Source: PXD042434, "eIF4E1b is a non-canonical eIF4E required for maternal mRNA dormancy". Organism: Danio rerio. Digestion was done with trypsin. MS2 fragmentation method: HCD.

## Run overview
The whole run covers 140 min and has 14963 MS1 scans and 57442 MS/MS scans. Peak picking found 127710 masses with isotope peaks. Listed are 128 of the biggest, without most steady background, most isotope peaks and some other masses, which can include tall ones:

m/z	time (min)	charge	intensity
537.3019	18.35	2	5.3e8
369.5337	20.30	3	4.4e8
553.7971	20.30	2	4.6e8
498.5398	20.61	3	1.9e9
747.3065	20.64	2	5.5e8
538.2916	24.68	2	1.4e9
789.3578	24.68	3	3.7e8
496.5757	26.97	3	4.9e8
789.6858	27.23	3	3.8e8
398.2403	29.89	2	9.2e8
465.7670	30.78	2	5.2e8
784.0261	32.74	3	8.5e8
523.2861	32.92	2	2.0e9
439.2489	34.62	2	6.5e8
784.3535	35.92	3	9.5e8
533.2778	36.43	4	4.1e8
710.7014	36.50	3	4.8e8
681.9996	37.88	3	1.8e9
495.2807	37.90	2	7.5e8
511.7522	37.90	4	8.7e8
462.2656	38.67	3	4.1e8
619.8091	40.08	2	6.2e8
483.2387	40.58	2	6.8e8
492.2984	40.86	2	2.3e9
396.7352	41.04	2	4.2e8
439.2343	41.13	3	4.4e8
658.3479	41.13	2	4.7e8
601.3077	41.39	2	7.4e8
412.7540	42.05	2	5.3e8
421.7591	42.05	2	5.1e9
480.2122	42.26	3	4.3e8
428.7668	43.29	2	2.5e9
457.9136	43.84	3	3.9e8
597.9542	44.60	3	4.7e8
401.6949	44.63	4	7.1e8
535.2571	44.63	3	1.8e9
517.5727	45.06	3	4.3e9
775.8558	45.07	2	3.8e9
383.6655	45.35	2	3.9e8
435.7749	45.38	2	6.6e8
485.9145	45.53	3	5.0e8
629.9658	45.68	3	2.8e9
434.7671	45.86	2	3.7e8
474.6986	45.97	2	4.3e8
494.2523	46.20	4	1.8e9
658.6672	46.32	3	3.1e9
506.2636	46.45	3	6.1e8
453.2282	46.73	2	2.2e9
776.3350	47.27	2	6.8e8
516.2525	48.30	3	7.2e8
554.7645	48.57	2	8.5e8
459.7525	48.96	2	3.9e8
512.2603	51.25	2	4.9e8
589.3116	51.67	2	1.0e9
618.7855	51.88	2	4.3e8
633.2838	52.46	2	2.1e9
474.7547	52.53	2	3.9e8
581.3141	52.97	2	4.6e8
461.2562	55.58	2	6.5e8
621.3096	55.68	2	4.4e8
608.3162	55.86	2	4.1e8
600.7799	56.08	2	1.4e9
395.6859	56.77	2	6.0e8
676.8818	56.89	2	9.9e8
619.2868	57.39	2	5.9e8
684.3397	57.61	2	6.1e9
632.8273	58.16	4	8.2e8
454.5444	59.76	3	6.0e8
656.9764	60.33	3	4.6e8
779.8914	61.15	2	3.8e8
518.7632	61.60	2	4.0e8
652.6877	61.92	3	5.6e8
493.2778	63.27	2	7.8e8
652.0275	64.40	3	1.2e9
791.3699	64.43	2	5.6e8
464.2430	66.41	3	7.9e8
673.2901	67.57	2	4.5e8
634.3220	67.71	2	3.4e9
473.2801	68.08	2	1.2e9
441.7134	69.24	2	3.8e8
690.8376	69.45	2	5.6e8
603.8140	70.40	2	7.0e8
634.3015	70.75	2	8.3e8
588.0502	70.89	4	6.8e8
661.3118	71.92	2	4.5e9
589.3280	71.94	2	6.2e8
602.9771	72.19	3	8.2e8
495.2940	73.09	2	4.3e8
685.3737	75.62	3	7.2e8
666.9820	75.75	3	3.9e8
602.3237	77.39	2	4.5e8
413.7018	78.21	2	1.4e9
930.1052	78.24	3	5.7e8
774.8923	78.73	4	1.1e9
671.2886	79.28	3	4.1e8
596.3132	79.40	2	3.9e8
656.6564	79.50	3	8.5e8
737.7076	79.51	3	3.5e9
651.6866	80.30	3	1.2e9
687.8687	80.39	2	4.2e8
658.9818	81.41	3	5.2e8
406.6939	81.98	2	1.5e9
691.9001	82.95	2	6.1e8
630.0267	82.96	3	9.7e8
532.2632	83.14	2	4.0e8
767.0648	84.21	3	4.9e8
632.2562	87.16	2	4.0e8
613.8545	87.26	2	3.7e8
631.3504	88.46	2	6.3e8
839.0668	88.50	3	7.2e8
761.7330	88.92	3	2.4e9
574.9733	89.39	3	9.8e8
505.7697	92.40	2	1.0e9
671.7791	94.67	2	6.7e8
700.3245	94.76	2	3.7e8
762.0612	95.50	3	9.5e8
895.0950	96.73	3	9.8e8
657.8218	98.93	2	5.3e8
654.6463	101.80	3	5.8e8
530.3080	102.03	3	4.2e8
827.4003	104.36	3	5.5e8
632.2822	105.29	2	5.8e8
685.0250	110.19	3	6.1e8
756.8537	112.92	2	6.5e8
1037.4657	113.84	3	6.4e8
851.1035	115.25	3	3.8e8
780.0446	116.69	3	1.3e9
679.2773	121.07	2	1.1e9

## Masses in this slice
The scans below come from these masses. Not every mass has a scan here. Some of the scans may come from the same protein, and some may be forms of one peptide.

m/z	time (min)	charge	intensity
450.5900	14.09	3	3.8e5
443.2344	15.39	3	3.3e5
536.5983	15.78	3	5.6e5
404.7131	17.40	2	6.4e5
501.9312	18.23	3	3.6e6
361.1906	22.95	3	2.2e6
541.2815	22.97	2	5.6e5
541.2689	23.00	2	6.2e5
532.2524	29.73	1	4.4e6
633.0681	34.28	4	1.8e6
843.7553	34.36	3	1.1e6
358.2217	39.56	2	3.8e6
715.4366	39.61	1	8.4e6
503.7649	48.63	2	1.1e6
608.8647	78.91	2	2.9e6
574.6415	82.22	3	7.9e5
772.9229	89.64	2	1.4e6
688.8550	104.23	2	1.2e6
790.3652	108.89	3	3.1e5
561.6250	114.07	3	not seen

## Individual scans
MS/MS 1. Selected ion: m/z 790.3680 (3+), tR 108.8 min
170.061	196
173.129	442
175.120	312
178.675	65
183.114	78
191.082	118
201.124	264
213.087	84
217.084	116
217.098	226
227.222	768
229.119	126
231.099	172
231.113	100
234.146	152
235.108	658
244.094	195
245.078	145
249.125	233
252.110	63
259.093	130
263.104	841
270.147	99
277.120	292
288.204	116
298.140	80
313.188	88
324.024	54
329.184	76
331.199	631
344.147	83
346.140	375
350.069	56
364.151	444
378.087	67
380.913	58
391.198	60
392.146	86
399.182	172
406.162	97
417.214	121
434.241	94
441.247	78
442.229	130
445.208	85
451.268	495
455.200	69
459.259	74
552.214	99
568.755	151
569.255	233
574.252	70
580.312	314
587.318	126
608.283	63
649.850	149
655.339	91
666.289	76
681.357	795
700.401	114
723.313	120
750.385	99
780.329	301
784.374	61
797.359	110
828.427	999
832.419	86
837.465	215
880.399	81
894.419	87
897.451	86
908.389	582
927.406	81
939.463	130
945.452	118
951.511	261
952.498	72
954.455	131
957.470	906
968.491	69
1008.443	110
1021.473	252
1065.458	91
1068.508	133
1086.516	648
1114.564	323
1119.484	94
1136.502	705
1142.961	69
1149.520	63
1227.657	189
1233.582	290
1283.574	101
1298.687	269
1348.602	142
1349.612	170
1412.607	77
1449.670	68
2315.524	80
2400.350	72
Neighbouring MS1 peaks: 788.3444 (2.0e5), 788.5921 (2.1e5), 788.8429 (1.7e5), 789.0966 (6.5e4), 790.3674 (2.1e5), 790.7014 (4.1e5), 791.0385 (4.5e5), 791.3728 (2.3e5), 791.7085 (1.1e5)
Candidate: AGDINHDGQLDFEEFTEYLR
How sure: 90%
From: Mitochondrial adenyl nucleotide antiporter SLC25A23 isoform X1 (slc25a23a, A0AB32TVL2)
Explained peaks: 175.120 -> y1; 244.094 -> b3; 288.204 -> y2; 392.146 -> int. DFE; 406.162 -> int. FEE; 434.241 -> y3-NH3; 451.268 -> y3; 568.755 -> b11^2+; 580.312 -> y4; 608.283 -> b6; 681.357 -> y5; 723.313 -> b7; 780.329 -> b8; 828.427 -> y6; 880.399 -> a9; 908.389 -> b9; 939.463 -> y7-H2O; 957.470 -> y7; 1021.473 -> b10; 1068.508 -> y8-H2O; 1086.516 -> y8; 1119.484 -> b11-NH3; 1136.502 -> b11; 1149.520 -> y19^2+; 1233.582 -> y9; 1283.574 -> b12; 1348.602 -> y10; 1349.612 -> y10 13C; 1412.607 -> b13

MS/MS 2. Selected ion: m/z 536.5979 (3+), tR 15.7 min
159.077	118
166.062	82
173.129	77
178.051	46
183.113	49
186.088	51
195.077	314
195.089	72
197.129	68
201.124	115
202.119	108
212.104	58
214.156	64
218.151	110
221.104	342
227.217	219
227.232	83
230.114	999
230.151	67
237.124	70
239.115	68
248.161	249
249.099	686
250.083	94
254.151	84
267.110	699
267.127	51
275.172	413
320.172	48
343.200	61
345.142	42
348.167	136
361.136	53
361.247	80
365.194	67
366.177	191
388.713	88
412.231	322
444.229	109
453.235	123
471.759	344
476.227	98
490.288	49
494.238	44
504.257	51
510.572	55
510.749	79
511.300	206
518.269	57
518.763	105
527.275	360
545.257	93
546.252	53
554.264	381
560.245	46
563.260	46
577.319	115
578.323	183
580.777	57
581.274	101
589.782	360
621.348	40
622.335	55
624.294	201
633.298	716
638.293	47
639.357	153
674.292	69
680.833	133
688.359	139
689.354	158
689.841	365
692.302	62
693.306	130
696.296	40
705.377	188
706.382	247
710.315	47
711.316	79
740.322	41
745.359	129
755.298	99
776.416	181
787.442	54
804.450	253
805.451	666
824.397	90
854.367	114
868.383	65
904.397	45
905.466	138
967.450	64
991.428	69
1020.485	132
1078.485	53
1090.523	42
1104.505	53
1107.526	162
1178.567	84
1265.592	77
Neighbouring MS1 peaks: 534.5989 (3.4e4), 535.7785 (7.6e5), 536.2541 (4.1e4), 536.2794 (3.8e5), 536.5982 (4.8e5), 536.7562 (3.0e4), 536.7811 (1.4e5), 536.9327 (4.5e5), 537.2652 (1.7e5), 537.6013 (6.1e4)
Candidate: TQLSASDEHQVHGAK
How sure: 99%
From: Insulin receptor a isoform X1 (insra, A0AC58GDS8)
Explained peaks: 159.077 -> int. SA; 195.089 -> int. HG; 201.124 -> y2-NH3; 202.119 -> a2; 212.104 -> b2-H2O; 218.151 -> y2; 230.114 -> b2; 275.172 -> y3; 343.200 -> b3; 361.136 -> int. SASD; 365.194 -> int. HQV; 388.713 -> y7^2+; 412.231 -> y4; 444.229 -> y8-H2O^2+; 453.235 -> y8^2+; 510.749 -> y9^2+; 511.300 -> y5; 545.257 -> y10-H2O^2+; 554.264 -> y10^2+; 580.777 -> y11-H2O^2+; 581.274 -> y11-NH3^2+; 589.782 -> y11^2+; 622.335 -> y6-NH3; 624.294 -> y12-H2O^2+; 633.298 -> y12^2+; 639.357 -> y6; 680.833 -> y13-H2O^2+; 689.841 -> y13^2+; 745.359 -> y14-NH3^2+; 776.416 -> y7; 905.466 -> y8; 1020.485 -> y9; 1107.526 -> y10; 1178.567 -> y11; 1265.592 -> y12
Probably mixed in: EHVQSELTK [z=2] - 248.161 -> y2; 267.110 -> b2; 361.247 -> y3; 366.177 -> b3; 490.288 -> y4; 494.238 -> b4; 577.319 -> y5; 705.377 -> y6; 710.315 -> b6; 804.450 -> y7

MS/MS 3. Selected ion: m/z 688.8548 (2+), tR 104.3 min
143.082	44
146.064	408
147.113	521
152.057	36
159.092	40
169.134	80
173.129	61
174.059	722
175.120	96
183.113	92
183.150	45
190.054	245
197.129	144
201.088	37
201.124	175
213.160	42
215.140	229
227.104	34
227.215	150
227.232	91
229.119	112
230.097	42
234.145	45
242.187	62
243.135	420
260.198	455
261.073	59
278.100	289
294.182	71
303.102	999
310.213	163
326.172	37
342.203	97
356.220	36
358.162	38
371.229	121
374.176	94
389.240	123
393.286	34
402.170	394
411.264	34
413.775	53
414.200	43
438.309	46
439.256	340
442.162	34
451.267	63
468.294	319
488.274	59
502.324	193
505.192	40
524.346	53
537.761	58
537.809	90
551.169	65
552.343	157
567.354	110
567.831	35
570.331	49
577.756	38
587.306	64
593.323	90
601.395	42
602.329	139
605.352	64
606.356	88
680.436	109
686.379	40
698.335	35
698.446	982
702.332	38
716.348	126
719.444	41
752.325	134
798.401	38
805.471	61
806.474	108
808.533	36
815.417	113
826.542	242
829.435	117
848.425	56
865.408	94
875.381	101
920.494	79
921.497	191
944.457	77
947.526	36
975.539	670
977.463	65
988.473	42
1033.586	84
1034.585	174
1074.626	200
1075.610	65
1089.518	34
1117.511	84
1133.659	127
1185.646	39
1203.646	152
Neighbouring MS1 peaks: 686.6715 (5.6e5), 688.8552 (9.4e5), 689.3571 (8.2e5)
Candidate: [+42.0106]-MEVC[+45.9877]KPVLELK
How sure: 90%
From: Meiosis regulator and mRNA stability factor 1 isoform X1 (marf1, A0AC58JSS4)
Explained peaks: 146.064 -> a1; 147.113 -> y1; 169.134 -> int. PV-CO; 174.059 -> b1; 197.129 -> int. PV; 201.124 -> int. EV-CO; 213.160 -> int. VL; 215.140 -> int. LE-CO; 229.119 -> int. EV; 242.187 -> y2-H2O; 243.135 -> int. LE; 260.198 -> y2; 278.100 -> int. C[+45.9877]K; 303.102 -> b2; 310.213 -> int. PVL; 342.203 -> int. VLE; 356.220 -> int. LEL; 371.229 -> y3-H2O; 374.176 -> a3; 389.240 -> y3; 402.170 -> b3; 413.775 -> y7^2+; 438.309 -> int. KPVL; 439.256 -> int. PVLE; 488.274 -> y8^2+; 502.324 -> y4; 537.809 -> y9^2+; 551.169 -> b4; 552.343 -> int. PVLEL; 593.323 -> y10-H2O^2+; 601.395 -> y5; 602.329 -> y10^2+; 680.436 -> y6-H2O; 698.446 -> y6; 808.533 -> y7-H2O; 826.542 -> y7; 875.381 -> b7; 975.539 -> y8; 988.473 -> b8; 1089.518 -> a9; 1117.511 -> b9; 1185.646 -> y10-H2O; 1203.646 -> y10

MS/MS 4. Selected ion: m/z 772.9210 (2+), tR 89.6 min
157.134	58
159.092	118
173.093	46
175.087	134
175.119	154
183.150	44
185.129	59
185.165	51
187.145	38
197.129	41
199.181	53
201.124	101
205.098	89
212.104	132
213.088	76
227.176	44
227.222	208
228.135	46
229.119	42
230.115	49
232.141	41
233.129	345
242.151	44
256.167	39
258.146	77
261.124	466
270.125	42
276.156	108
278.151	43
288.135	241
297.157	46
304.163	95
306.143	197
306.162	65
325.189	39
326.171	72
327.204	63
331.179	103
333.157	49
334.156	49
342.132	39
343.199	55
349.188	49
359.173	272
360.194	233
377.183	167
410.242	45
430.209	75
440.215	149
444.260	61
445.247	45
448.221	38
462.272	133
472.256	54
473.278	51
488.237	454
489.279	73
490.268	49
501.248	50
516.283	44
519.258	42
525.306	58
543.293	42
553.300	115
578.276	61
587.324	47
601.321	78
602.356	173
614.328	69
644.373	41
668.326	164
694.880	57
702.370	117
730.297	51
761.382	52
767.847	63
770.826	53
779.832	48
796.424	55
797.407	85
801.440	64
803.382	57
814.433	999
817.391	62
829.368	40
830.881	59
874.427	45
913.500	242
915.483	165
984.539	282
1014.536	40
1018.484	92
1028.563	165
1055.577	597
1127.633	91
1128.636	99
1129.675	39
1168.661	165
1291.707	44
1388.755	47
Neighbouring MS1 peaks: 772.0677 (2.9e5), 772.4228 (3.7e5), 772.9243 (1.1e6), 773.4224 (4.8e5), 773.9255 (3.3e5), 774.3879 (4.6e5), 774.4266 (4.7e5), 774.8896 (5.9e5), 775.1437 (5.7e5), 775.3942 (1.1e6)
Candidate: FGTAIAAVPDLNLDK
How sure: 99%
From: Integrin alpha-1 isoform X1 (itga1, A0A8M9QKV2)
Explained peaks: 205.098 -> b2; 212.104 -> int. GTA-H2O; 230.115 -> int. GTA; 242.151 -> int. AAV; 256.167 -> int. AIA; 278.151 -> a3; 288.135 -> b3-H2O; 306.143 -> b3; 326.171 -> int. PDL; 327.204 -> int. AIAA; 343.199 -> int. GTAI; 349.188 -> a4; 359.173 -> b4-H2O; 377.183 -> b4; 440.215 -> int. PDLN; 462.272 -> a5; 472.256 -> b5-H2O; 490.268 -> b5; 543.293 -> b6-H2O; 553.300 -> int. PDLNL; 602.356 -> y5; 614.328 -> b7-H2O; 668.326 -> int. PDLNLD; 796.424 -> y7-H2O; 797.407 -> y7-NH3; 814.433 -> y7; 913.500 -> y8; 984.539 -> y9; 1055.577 -> y10; 1168.661 -> y11

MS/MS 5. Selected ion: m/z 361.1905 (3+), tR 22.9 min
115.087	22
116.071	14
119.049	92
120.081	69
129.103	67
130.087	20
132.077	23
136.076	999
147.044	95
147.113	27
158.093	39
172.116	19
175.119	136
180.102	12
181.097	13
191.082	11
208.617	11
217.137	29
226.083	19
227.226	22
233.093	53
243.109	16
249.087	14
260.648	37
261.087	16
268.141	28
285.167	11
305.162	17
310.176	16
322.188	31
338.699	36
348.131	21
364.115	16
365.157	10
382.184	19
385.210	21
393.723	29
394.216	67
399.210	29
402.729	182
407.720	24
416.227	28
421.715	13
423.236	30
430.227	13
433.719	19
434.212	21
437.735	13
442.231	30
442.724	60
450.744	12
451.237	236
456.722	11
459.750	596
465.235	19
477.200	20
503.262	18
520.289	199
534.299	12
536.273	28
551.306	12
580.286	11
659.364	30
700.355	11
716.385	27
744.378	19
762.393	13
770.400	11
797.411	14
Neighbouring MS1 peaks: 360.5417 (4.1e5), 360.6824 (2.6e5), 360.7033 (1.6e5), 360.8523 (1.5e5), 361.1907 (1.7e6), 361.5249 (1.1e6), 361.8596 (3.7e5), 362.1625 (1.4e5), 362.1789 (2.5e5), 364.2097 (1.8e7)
Candidate: YNQRPTFR
How sure: 99%
From: Filamin-A isoform X1 (flna, A0A8M3AYA1)
Explained peaks: 120.081 -> imm(F); 136.076 -> imm(Y); 158.093 -> y1-NH3; 175.119 -> y1; 243.109 -> int. NQ; 260.648 -> y4^2+; 261.087 -> b2-NH3; 285.167 -> int. QR; 305.162 -> y2-NH3; 322.188 -> y2; 338.699 -> y5^2+; 393.723 -> y6-H2O^2+; 394.216 -> y6-NH3^2+; 399.210 -> int. NQR; 402.729 -> y6^2+; 423.236 -> y3; 450.744 -> y7-H2O^2+; 451.237 -> y7-NH3^2+; 459.750 -> y7^2+; 503.262 -> y4-NH3; 520.289 -> y4; 659.364 -> y5-NH3

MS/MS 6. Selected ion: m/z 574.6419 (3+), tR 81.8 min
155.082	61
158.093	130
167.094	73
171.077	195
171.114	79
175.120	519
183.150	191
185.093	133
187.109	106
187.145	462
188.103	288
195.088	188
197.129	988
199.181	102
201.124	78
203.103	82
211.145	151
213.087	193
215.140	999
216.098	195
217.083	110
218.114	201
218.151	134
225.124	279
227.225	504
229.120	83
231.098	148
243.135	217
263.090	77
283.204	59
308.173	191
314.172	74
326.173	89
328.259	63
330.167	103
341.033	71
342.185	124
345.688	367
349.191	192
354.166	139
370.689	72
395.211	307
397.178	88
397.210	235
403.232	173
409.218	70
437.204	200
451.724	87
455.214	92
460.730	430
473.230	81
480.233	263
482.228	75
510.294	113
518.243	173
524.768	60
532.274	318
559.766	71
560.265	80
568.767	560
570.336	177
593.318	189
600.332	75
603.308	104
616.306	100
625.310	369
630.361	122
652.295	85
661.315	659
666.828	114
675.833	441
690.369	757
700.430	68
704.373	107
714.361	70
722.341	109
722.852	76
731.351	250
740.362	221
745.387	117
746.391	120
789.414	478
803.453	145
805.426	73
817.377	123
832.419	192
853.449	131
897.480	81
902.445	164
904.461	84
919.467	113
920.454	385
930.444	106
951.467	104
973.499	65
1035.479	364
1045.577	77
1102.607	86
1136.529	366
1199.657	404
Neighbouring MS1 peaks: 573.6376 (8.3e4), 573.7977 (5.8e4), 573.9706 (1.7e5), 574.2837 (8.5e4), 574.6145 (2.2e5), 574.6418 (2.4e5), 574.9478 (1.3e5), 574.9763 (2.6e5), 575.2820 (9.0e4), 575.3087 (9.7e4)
Candidate: NTIGHPGLELPLMMAK
How sure: 99%
From: Phosphoribosyl pyrophosphate synthase-associated protein 1 (prpsap1, Q6GML2)
Explained peaks: 188.103 -> a2; 201.124 -> y2-NH3; 216.098 -> b2; 218.151 -> y2; 330.167 -> b7-H2O^2+; 345.688 -> y6^2+; 349.191 -> y3; 451.724 -> b9-NH3^2+; 480.233 -> y4; 593.318 -> y5; 600.332 -> y11^2+; 690.369 -> y6; 803.453 -> y7; 902.445 -> b9-NH3; 919.467 -> b9; 1045.577 -> y9; 1102.607 -> y10; 1199.657 -> y11
Probably mixed in: ELETLTDMKEELDR [z=3] - 175.120 -> y1; 243.135 -> b2; 403.232 -> y3; 532.274 -> y4; 661.315 -> y5; 789.414 -> y6; 920.454 -> y7; 1035.479 -> y8; 1136.529 -> y9

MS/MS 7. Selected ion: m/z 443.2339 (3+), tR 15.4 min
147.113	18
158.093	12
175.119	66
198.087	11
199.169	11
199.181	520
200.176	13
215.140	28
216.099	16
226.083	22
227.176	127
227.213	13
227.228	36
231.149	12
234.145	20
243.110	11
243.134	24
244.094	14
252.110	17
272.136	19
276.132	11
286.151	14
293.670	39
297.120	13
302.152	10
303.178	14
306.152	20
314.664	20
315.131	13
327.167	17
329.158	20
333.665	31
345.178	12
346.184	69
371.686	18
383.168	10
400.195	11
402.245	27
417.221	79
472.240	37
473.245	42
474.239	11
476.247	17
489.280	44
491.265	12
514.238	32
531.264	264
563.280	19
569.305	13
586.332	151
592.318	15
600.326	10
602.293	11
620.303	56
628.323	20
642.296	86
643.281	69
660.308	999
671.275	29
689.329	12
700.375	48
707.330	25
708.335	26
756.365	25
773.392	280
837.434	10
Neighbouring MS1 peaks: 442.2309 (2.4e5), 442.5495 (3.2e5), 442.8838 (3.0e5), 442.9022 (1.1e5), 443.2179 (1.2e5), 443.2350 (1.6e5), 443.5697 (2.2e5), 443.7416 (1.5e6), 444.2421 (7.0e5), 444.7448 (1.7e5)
Candidate: KNTFHNPSVQR
How sure: 99%
From: Integrin alpha-1 isoform X1 (itga1, A0A8M9QKV2)
Explained peaks: 158.093 -> y1-NH3; 175.119 -> y1; 286.151 -> y2-NH3; 293.670 -> y5^2+; 303.178 -> y2; 306.152 -> b5-NH3^2+; 314.664 -> b5^2+; 327.167 -> b3-NH3; 371.686 -> b6^2+; 402.245 -> y3; 474.239 -> b4-NH3; 489.280 -> y4; 491.265 -> b4; 569.305 -> y5-NH3; 586.332 -> y5; 600.326 -> a5; 628.323 -> b5; 700.375 -> y6; 837.434 -> y7

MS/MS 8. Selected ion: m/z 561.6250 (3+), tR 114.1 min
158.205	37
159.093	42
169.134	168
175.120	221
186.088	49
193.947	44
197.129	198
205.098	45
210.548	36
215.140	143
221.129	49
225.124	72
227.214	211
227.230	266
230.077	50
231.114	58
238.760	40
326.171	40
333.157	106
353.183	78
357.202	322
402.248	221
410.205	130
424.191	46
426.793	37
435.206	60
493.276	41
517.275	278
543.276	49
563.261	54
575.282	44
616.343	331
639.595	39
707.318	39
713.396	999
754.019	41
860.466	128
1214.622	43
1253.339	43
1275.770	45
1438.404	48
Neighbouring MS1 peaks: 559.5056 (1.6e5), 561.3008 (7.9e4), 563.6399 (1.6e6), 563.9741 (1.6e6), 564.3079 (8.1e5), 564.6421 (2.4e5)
Candidate: EIQGFFTFPVDNLR
How sure: 99%
From: Phosphoribosyl pyrophosphate synthase-associated protein 1 (prpsap1, Q6GML2)
Explained peaks: 169.134 -> int. PV-CO; 175.120 -> y1; 186.088 -> int. QG; 197.129 -> int. PV; 205.098 -> int. GF; 215.140 -> a2; 225.124 -> b2-H2O; 230.077 -> int. DN; 333.157 -> int. QGF; 353.183 -> b3-H2O; 357.202 -> y6^2+; 402.248 -> y3; 410.205 -> b4-H2O; 517.275 -> y4; 575.282 -> b5; 616.343 -> y5; 713.396 -> y6; 860.466 -> y7

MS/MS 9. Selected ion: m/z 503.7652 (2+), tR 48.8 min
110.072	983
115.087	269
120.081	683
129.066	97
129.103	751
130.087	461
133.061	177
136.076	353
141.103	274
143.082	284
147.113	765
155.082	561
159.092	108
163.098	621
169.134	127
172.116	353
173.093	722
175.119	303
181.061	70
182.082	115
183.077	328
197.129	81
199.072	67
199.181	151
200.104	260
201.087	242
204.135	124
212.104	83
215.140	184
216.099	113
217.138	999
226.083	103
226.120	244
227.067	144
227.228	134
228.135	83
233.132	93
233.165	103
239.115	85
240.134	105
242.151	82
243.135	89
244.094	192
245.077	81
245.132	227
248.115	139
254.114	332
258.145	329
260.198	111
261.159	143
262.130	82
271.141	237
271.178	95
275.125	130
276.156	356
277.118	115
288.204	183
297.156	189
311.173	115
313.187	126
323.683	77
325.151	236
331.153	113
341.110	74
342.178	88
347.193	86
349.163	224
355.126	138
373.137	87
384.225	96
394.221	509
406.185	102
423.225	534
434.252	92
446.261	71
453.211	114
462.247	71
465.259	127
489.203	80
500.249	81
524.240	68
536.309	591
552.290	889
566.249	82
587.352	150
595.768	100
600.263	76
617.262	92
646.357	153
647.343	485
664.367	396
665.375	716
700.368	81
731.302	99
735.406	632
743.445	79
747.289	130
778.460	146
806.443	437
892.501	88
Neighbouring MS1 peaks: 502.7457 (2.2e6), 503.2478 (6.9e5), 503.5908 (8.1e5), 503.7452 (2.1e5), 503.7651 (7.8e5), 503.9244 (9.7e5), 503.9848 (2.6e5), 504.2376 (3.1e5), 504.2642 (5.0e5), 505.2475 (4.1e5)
Candidate: unassigned

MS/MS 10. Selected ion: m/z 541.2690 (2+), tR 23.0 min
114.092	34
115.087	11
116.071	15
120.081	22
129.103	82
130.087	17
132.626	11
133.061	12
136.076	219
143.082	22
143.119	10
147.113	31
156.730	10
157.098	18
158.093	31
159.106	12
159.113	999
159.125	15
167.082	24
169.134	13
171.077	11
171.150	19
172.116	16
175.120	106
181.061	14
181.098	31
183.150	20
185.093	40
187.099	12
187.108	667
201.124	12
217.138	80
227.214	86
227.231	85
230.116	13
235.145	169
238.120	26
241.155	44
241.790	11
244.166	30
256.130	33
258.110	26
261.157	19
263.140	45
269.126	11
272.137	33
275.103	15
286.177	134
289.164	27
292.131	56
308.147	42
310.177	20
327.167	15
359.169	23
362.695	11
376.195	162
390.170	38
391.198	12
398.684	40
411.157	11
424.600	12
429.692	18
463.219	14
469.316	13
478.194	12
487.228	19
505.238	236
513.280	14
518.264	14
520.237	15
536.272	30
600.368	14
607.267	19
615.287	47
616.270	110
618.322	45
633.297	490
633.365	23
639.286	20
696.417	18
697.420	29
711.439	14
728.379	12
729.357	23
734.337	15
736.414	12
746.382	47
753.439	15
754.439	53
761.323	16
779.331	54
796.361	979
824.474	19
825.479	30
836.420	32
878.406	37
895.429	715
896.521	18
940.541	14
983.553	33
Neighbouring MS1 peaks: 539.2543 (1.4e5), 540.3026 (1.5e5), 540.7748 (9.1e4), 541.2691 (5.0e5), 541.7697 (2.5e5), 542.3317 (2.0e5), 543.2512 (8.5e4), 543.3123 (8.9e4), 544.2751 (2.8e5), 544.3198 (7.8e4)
Candidate: SVVYQESNR
How sure: 99%
From: Phosphoribosyl pyrophosphate synthase-associated protein 1 (prpsap1, Q6GML2)
Explained peaks: 136.076 -> imm(Y); 158.093 -> y1-NH3; 159.113 -> a2; 175.120 -> y1; 187.108 -> b2; 230.116 -> int. QE-CO; 235.145 -> int. VY-CO; 258.110 -> int. QE; 263.140 -> int. VY; 272.137 -> y2-NH3; 286.177 -> b3; 289.164 -> y2; 292.131 -> int. YQ; 308.147 -> y5-H2O^2+; 359.169 -> y3-NH3; 376.195 -> y3; 390.170 -> y6-NH3^2+; 391.198 -> int. VYQ; 398.684 -> y6^2+; 487.228 -> y4-H2O; 505.238 -> y4; 615.287 -> y5-H2O; 616.270 -> y5-NH3; 633.297 -> y5; 779.331 -> y6-NH3; 796.361 -> y6; 878.406 -> y7-NH3; 895.429 -> y7

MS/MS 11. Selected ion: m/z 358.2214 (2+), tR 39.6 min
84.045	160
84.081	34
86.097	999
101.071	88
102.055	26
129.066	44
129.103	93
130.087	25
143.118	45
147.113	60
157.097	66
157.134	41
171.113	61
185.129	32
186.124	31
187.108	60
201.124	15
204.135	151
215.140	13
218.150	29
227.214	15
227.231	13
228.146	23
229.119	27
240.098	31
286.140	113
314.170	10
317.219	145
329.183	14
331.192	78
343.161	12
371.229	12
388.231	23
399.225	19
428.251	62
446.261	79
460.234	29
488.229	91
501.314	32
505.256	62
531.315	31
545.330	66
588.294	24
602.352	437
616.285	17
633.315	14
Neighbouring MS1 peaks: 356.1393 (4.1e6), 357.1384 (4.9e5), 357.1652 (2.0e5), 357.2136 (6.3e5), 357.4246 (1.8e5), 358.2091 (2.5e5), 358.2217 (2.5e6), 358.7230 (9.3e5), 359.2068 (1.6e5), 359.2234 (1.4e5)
Candidate: LGVELGK
How sure: 98%
From: Phosphoribosyl pyrophosphate synthase-associated protein 1 (prpsap1, Q6GML2)
Explained peaks: 84.045 -> imm(E-H2O); 84.081 -> imm(K-NH3); 86.097 -> imm(L/I); 102.055 -> imm(E); 129.103 -> y1-H2O; 130.087 -> y1-NH3; 143.118 -> a2; 147.113 -> y1; 157.097 -> int. GV; 171.113 -> b2; 186.124 -> y2-H2O; 187.108 -> y2-NH3; 201.124 -> int. VE-CO; 204.135 -> y2; 229.119 -> int. VE; 286.140 -> int. GVE; 317.219 -> y3; 371.229 -> a4; 399.225 -> b4; 428.251 -> y4-H2O; 446.261 -> y4; 545.330 -> y5; 602.352 -> y6

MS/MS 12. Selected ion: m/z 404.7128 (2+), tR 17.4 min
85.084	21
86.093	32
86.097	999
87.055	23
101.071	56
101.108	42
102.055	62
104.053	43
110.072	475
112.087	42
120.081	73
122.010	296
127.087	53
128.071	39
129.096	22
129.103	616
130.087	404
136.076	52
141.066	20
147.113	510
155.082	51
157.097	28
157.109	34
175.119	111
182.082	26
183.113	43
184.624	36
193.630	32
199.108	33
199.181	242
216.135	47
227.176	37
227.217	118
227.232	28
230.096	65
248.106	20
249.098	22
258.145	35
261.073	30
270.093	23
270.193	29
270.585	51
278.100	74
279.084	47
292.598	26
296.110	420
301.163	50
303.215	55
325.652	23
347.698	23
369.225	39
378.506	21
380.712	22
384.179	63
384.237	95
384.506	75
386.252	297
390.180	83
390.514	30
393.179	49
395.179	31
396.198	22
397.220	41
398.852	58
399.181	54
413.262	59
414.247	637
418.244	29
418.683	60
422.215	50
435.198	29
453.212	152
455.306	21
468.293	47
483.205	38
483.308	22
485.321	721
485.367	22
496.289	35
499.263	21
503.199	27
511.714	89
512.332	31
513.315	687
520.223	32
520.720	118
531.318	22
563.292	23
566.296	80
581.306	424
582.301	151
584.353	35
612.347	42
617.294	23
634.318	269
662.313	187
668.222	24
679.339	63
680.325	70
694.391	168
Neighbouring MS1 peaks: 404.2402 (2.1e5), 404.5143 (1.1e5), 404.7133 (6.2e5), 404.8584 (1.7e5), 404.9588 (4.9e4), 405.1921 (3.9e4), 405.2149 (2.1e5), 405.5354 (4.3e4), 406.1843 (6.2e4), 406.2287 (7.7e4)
Candidate: RGSIVC[+45.9877]K
How sure: 90%
From: Phosphoribosyl pyrophosphate synthase-associated protein 1 (prpsap1, Q6GML2)
Explained peaks: 86.097 -> imm(L/I); 101.108 -> imm(K); 112.087 -> imm(R-NH3); 129.103 -> y1-H2O; 130.087 -> y1-NH3; 147.113 -> y1; 258.145 -> int. GSI; 278.100 -> y2-H2O; 279.084 -> y2-NH3; 296.110 -> y2; 301.163 -> b3; 386.252 -> a4; 395.179 -> y3; 396.198 -> precursor-NH3^2+; 397.220 -> b4-NH3; 414.247 -> b4; 485.321 -> a5; 496.289 -> b5-NH3; 513.315 -> b5; 634.318 -> a6; 662.313 -> b6

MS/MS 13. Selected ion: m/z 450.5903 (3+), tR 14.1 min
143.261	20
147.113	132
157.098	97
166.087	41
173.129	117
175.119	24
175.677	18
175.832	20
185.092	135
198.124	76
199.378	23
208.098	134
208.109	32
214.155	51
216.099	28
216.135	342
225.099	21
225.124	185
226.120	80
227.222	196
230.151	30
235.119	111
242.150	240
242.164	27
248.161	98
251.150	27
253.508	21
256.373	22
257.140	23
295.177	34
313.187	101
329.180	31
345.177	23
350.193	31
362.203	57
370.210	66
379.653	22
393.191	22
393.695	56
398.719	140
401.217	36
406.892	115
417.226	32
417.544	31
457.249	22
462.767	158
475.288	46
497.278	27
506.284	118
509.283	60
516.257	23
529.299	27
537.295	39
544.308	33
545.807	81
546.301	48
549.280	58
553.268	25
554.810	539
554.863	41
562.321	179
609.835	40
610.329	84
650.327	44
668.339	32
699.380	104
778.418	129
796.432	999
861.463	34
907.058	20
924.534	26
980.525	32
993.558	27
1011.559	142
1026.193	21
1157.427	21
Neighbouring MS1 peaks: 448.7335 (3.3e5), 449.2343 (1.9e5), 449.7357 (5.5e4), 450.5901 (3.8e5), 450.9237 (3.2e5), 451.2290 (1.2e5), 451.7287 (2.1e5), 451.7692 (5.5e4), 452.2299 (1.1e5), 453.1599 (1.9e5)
Candidate: IQPSKPHSLNTK
How sure: 99%
From: Integrin alpha-1 isoform X1 (itga1, A0A8M9QKV2)
Explained peaks: 147.113 -> y1; 157.098 -> int. PS-CO; 185.092 -> int. PS; 198.124 -> int. QP-CO; 214.155 -> a2; 216.099 -> int. NT; 216.135 -> int. SK; 225.099 -> int. HS; 225.124 -> b2-NH3; 226.120 -> int. QP; 230.151 -> y2-H2O; 235.119 -> int. PH; 242.150 -> b2; 248.161 -> y2; 295.177 -> int. PSK-H2O; 313.187 -> int. PSK; 329.180 -> int. LNT; 345.177 -> y3-NH3; 350.193 -> y6^2+; 362.203 -> y3; 370.210 -> y10^3+; 398.719 -> y7^2+; 462.767 -> y8^2+; 475.288 -> y4; 497.278 -> y9-H2O^2+; 506.284 -> y9^2+; 544.308 -> y5-H2O; 545.807 -> y10-H2O^2+; 546.301 -> y10-NH3^2+; 549.280 -> int. PHSLN; 554.810 -> y10^2+; 562.321 -> y5; 609.835 -> y11-H2O^2+; 610.329 -> y11-NH3^2+; 650.327 -> int. PHSLNT; 699.380 -> y6; 778.418 -> y7-H2O; 796.432 -> y7; 924.534 -> y8; 993.558 -> y9-H2O; 1011.559 -> y9

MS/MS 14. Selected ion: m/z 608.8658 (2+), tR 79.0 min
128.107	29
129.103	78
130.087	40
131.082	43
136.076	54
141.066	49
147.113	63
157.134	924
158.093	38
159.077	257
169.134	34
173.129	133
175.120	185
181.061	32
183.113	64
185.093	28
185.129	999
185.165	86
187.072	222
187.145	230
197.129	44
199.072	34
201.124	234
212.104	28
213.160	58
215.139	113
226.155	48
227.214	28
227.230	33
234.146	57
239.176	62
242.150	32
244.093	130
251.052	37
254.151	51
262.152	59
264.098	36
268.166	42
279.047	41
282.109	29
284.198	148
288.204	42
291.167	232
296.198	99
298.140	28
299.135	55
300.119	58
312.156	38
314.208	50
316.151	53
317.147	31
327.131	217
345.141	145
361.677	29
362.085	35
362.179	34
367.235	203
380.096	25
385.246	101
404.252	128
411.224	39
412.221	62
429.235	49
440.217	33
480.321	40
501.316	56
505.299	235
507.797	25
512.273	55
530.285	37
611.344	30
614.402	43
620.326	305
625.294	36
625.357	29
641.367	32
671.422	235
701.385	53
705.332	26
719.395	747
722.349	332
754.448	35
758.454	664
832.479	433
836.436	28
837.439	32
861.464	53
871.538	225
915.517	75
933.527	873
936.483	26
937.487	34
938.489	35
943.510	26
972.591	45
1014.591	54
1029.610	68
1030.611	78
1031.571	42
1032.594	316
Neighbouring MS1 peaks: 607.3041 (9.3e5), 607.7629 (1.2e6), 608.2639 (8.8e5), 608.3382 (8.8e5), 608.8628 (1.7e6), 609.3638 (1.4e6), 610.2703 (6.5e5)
Candidate: ALVTIVDTLGSK
How sure: 90%
From: Integrin alpha-1 isoform X1 (itga1, A0A8M9QKV2)
Explained peaks: 129.103 -> y1-H2O; 130.087 -> y1-NH3; 147.113 -> y1; 157.134 -> a2; 173.129 -> int. VT-CO; 183.113 -> int. VT-H2O; 185.129 -> b2; 185.165 -> int. LV-CO; 187.145 -> int. TI-CO; 197.129 -> int. TI-H2O; 201.124 -> int. VT; 213.160 -> int. LV; 215.139 -> int. TI; 234.146 -> y2; 284.198 -> b3; 291.167 -> y3; 296.198 -> int. LVT-H2O; 298.140 -> int. VDT-H2O; 314.208 -> int. LVT; 316.151 -> int. VDT; 367.235 -> b4-H2O; 385.246 -> b4; 404.252 -> y4; 429.235 -> int. TIVD; 480.321 -> b5-H2O; 505.299 -> y5; 507.797 -> y10-H2O^2+; 620.326 -> y6; 701.385 -> y7-H2O; 719.395 -> y7; 832.479 -> y8; 915.517 -> y9-H2O; 933.527 -> y9; 1014.591 -> y10-H2O; 1032.594 -> y10

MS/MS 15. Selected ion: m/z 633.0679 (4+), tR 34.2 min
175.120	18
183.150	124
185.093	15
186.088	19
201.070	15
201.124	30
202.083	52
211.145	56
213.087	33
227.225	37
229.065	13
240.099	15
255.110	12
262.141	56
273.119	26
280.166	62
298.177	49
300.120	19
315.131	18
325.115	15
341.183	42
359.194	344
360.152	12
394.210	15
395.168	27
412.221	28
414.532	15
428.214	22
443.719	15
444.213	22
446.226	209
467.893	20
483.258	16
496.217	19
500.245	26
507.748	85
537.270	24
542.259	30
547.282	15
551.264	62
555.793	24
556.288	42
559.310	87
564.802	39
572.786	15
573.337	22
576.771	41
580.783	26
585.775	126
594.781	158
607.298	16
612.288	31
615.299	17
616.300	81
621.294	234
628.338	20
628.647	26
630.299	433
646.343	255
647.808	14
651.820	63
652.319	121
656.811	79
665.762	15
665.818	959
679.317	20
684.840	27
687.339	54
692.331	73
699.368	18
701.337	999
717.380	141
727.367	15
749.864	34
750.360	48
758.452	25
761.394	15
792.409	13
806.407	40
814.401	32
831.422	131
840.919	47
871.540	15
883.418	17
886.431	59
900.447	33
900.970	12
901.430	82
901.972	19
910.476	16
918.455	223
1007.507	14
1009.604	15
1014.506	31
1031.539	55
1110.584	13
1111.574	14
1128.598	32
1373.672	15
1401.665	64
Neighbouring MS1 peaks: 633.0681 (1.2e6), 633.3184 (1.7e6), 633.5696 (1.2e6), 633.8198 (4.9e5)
Candidate: [+42.0106]-SQHTRPHQSSAAAPLSNASLSPDK
How sure: 99%
From: Filamin-A isoform X1 (flna, A0A8M3AYA1)
Explained peaks: 183.150 -> int. PL-CO; 185.093 -> int. SP; 186.088 -> int. NA; 201.124 -> int. LS; 202.083 -> int. SN; 211.145 -> int. PL; 213.087 -> int. PD; 240.099 -> b2-H2O; 255.110 -> int. SNA-H2O; 262.141 -> y2; 273.119 -> int. SNA; 280.166 -> int. PLS-H2O; 298.177 -> int. PLS; 300.120 -> int. SPD; 341.183 -> y3-H2O; 359.194 -> y3; 360.152 -> int. SNAS; 395.168 -> b3; 412.221 -> int. PLSN; 428.214 -> y4-H2O; 443.719 -> b7^2+; 444.213 -> b12^3+; 446.226 -> y4; 467.893 -> b13^3+; 483.258 -> int. PLSNA; 496.217 -> b4; 500.245 -> b14^3+; 507.748 -> b8^2+; 542.259 -> b9-H2O^2+; 551.264 -> b9^2+; 555.793 -> y11-H2O^2+; 556.288 -> y11-NH3^2+; 559.310 -> y5; 564.802 -> y11^2+; 585.775 -> b10-H2O^2+; 594.781 -> b10^2+; 621.294 -> b11-H2O^2+; 628.338 -> y6-H2O; 628.647 -> b18^3+; 630.299 -> b11^2+; 646.343 -> y6; 652.319 -> b5; 656.811 -> b12-H2O^2+; 665.818 -> b12^2+; 692.331 -> b13-H2O^2+; 699.368 -> y7-H2O; 701.337 -> b13^2+; 717.380 -> y7; 749.864 -> b14^2+; 750.360 -> b14^2+ 13C; 806.407 -> b15^2+; 814.401 -> y8-NH3; 831.422 -> y8; 840.919 -> b16-H2O^2+; 886.431 -> b7; 900.447 -> y9-H2O; 901.430 -> y9-NH3; 918.455 -> y9; 1031.539 -> y10; 1110.584 -> y11-H2O; 1111.574 -> y11-NH3; 1128.598 -> y11; 1373.672 -> a13; 1401.665 -> b13

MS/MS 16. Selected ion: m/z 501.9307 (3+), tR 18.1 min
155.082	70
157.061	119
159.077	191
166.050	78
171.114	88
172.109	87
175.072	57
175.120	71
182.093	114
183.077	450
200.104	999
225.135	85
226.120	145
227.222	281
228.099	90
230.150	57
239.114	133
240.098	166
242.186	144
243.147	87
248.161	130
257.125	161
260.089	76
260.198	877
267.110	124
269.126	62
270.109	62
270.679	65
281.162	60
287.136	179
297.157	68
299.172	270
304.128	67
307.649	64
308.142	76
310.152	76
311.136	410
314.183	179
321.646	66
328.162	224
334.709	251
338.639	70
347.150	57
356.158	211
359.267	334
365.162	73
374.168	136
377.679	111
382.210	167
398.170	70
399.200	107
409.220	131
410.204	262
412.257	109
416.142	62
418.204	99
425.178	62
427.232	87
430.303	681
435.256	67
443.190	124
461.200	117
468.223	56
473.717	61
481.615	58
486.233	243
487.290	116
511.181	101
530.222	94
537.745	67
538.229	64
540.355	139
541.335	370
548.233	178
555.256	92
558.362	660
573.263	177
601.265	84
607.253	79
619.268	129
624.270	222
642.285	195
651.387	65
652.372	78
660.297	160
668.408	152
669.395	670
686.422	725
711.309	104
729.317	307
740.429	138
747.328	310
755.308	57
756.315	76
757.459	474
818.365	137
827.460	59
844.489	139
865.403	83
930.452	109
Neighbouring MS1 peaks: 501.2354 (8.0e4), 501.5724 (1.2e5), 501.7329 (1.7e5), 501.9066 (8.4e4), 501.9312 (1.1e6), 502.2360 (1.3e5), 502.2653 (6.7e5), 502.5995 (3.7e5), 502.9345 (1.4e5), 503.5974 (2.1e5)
Candidate: none found

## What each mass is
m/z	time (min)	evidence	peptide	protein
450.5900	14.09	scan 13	IQPSKPHSLNTK	itga1
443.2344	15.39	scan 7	KNTFHNPSVQR	itga1
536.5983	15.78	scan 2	TQLSASDEHQVHGAK	insra
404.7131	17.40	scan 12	RGSIVC[+45.9877]K	prpsap1
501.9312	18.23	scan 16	not assigned	-
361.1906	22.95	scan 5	YNQRPTFR	flna
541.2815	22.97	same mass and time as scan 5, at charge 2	YNQRPTFR	flna
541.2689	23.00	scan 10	SVVYQESNR	prpsap1
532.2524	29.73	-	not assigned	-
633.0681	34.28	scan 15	[+42.0106]-SQHTRPHQSSAAAPLSNASLSPDK	flna
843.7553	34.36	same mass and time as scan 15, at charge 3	[+42.0106]-SQHTRPHQSSAAAPLSNASLSPDK	flna
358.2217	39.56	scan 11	LGVELGK	prpsap1
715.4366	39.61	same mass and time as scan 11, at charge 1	LGVELGK	prpsap1
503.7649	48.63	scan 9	not assigned	-
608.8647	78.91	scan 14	ALVTIVDTLGSK	itga1
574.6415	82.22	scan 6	NTIGHPGLELPLMMAK	prpsap1
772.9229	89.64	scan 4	FGTAIAAVPDLNLDK	itga1
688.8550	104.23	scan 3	[+42.0106]-MEVC[+45.9877]KPVLELK	marf1
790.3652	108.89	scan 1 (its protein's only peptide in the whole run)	AGDINHDGQLDFEEFTEYLR	slc25a23a (rests on one peptide)
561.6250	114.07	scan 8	EIQGFFTFPVDNLR	prpsap1

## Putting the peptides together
- Scans 4, 7, 13 and 14: 4 peptides of Integrin alpha-1 isoform X1 (itga1, A0A8M9QKV2). These scans cover residues 344-355, 415-425, 568-582 and 1036-1047 of its 1183 residues.
- Scans 5 and 15: 2 peptides of Filamin-A isoform X1 (flna, A0A8M3AYA1). These scans cover residues 2-25 and 94-101 of its 2552 residues.
- Scans 6, 8, 10, 11 and 12: 5 peptides of Phosphoribosyl pyrophosphate synthase-associated protein 1 (prpsap1, Q6GML2). These scans cover residues 30-45, 110-116, 139-152 and 218-233 of its 353 residues.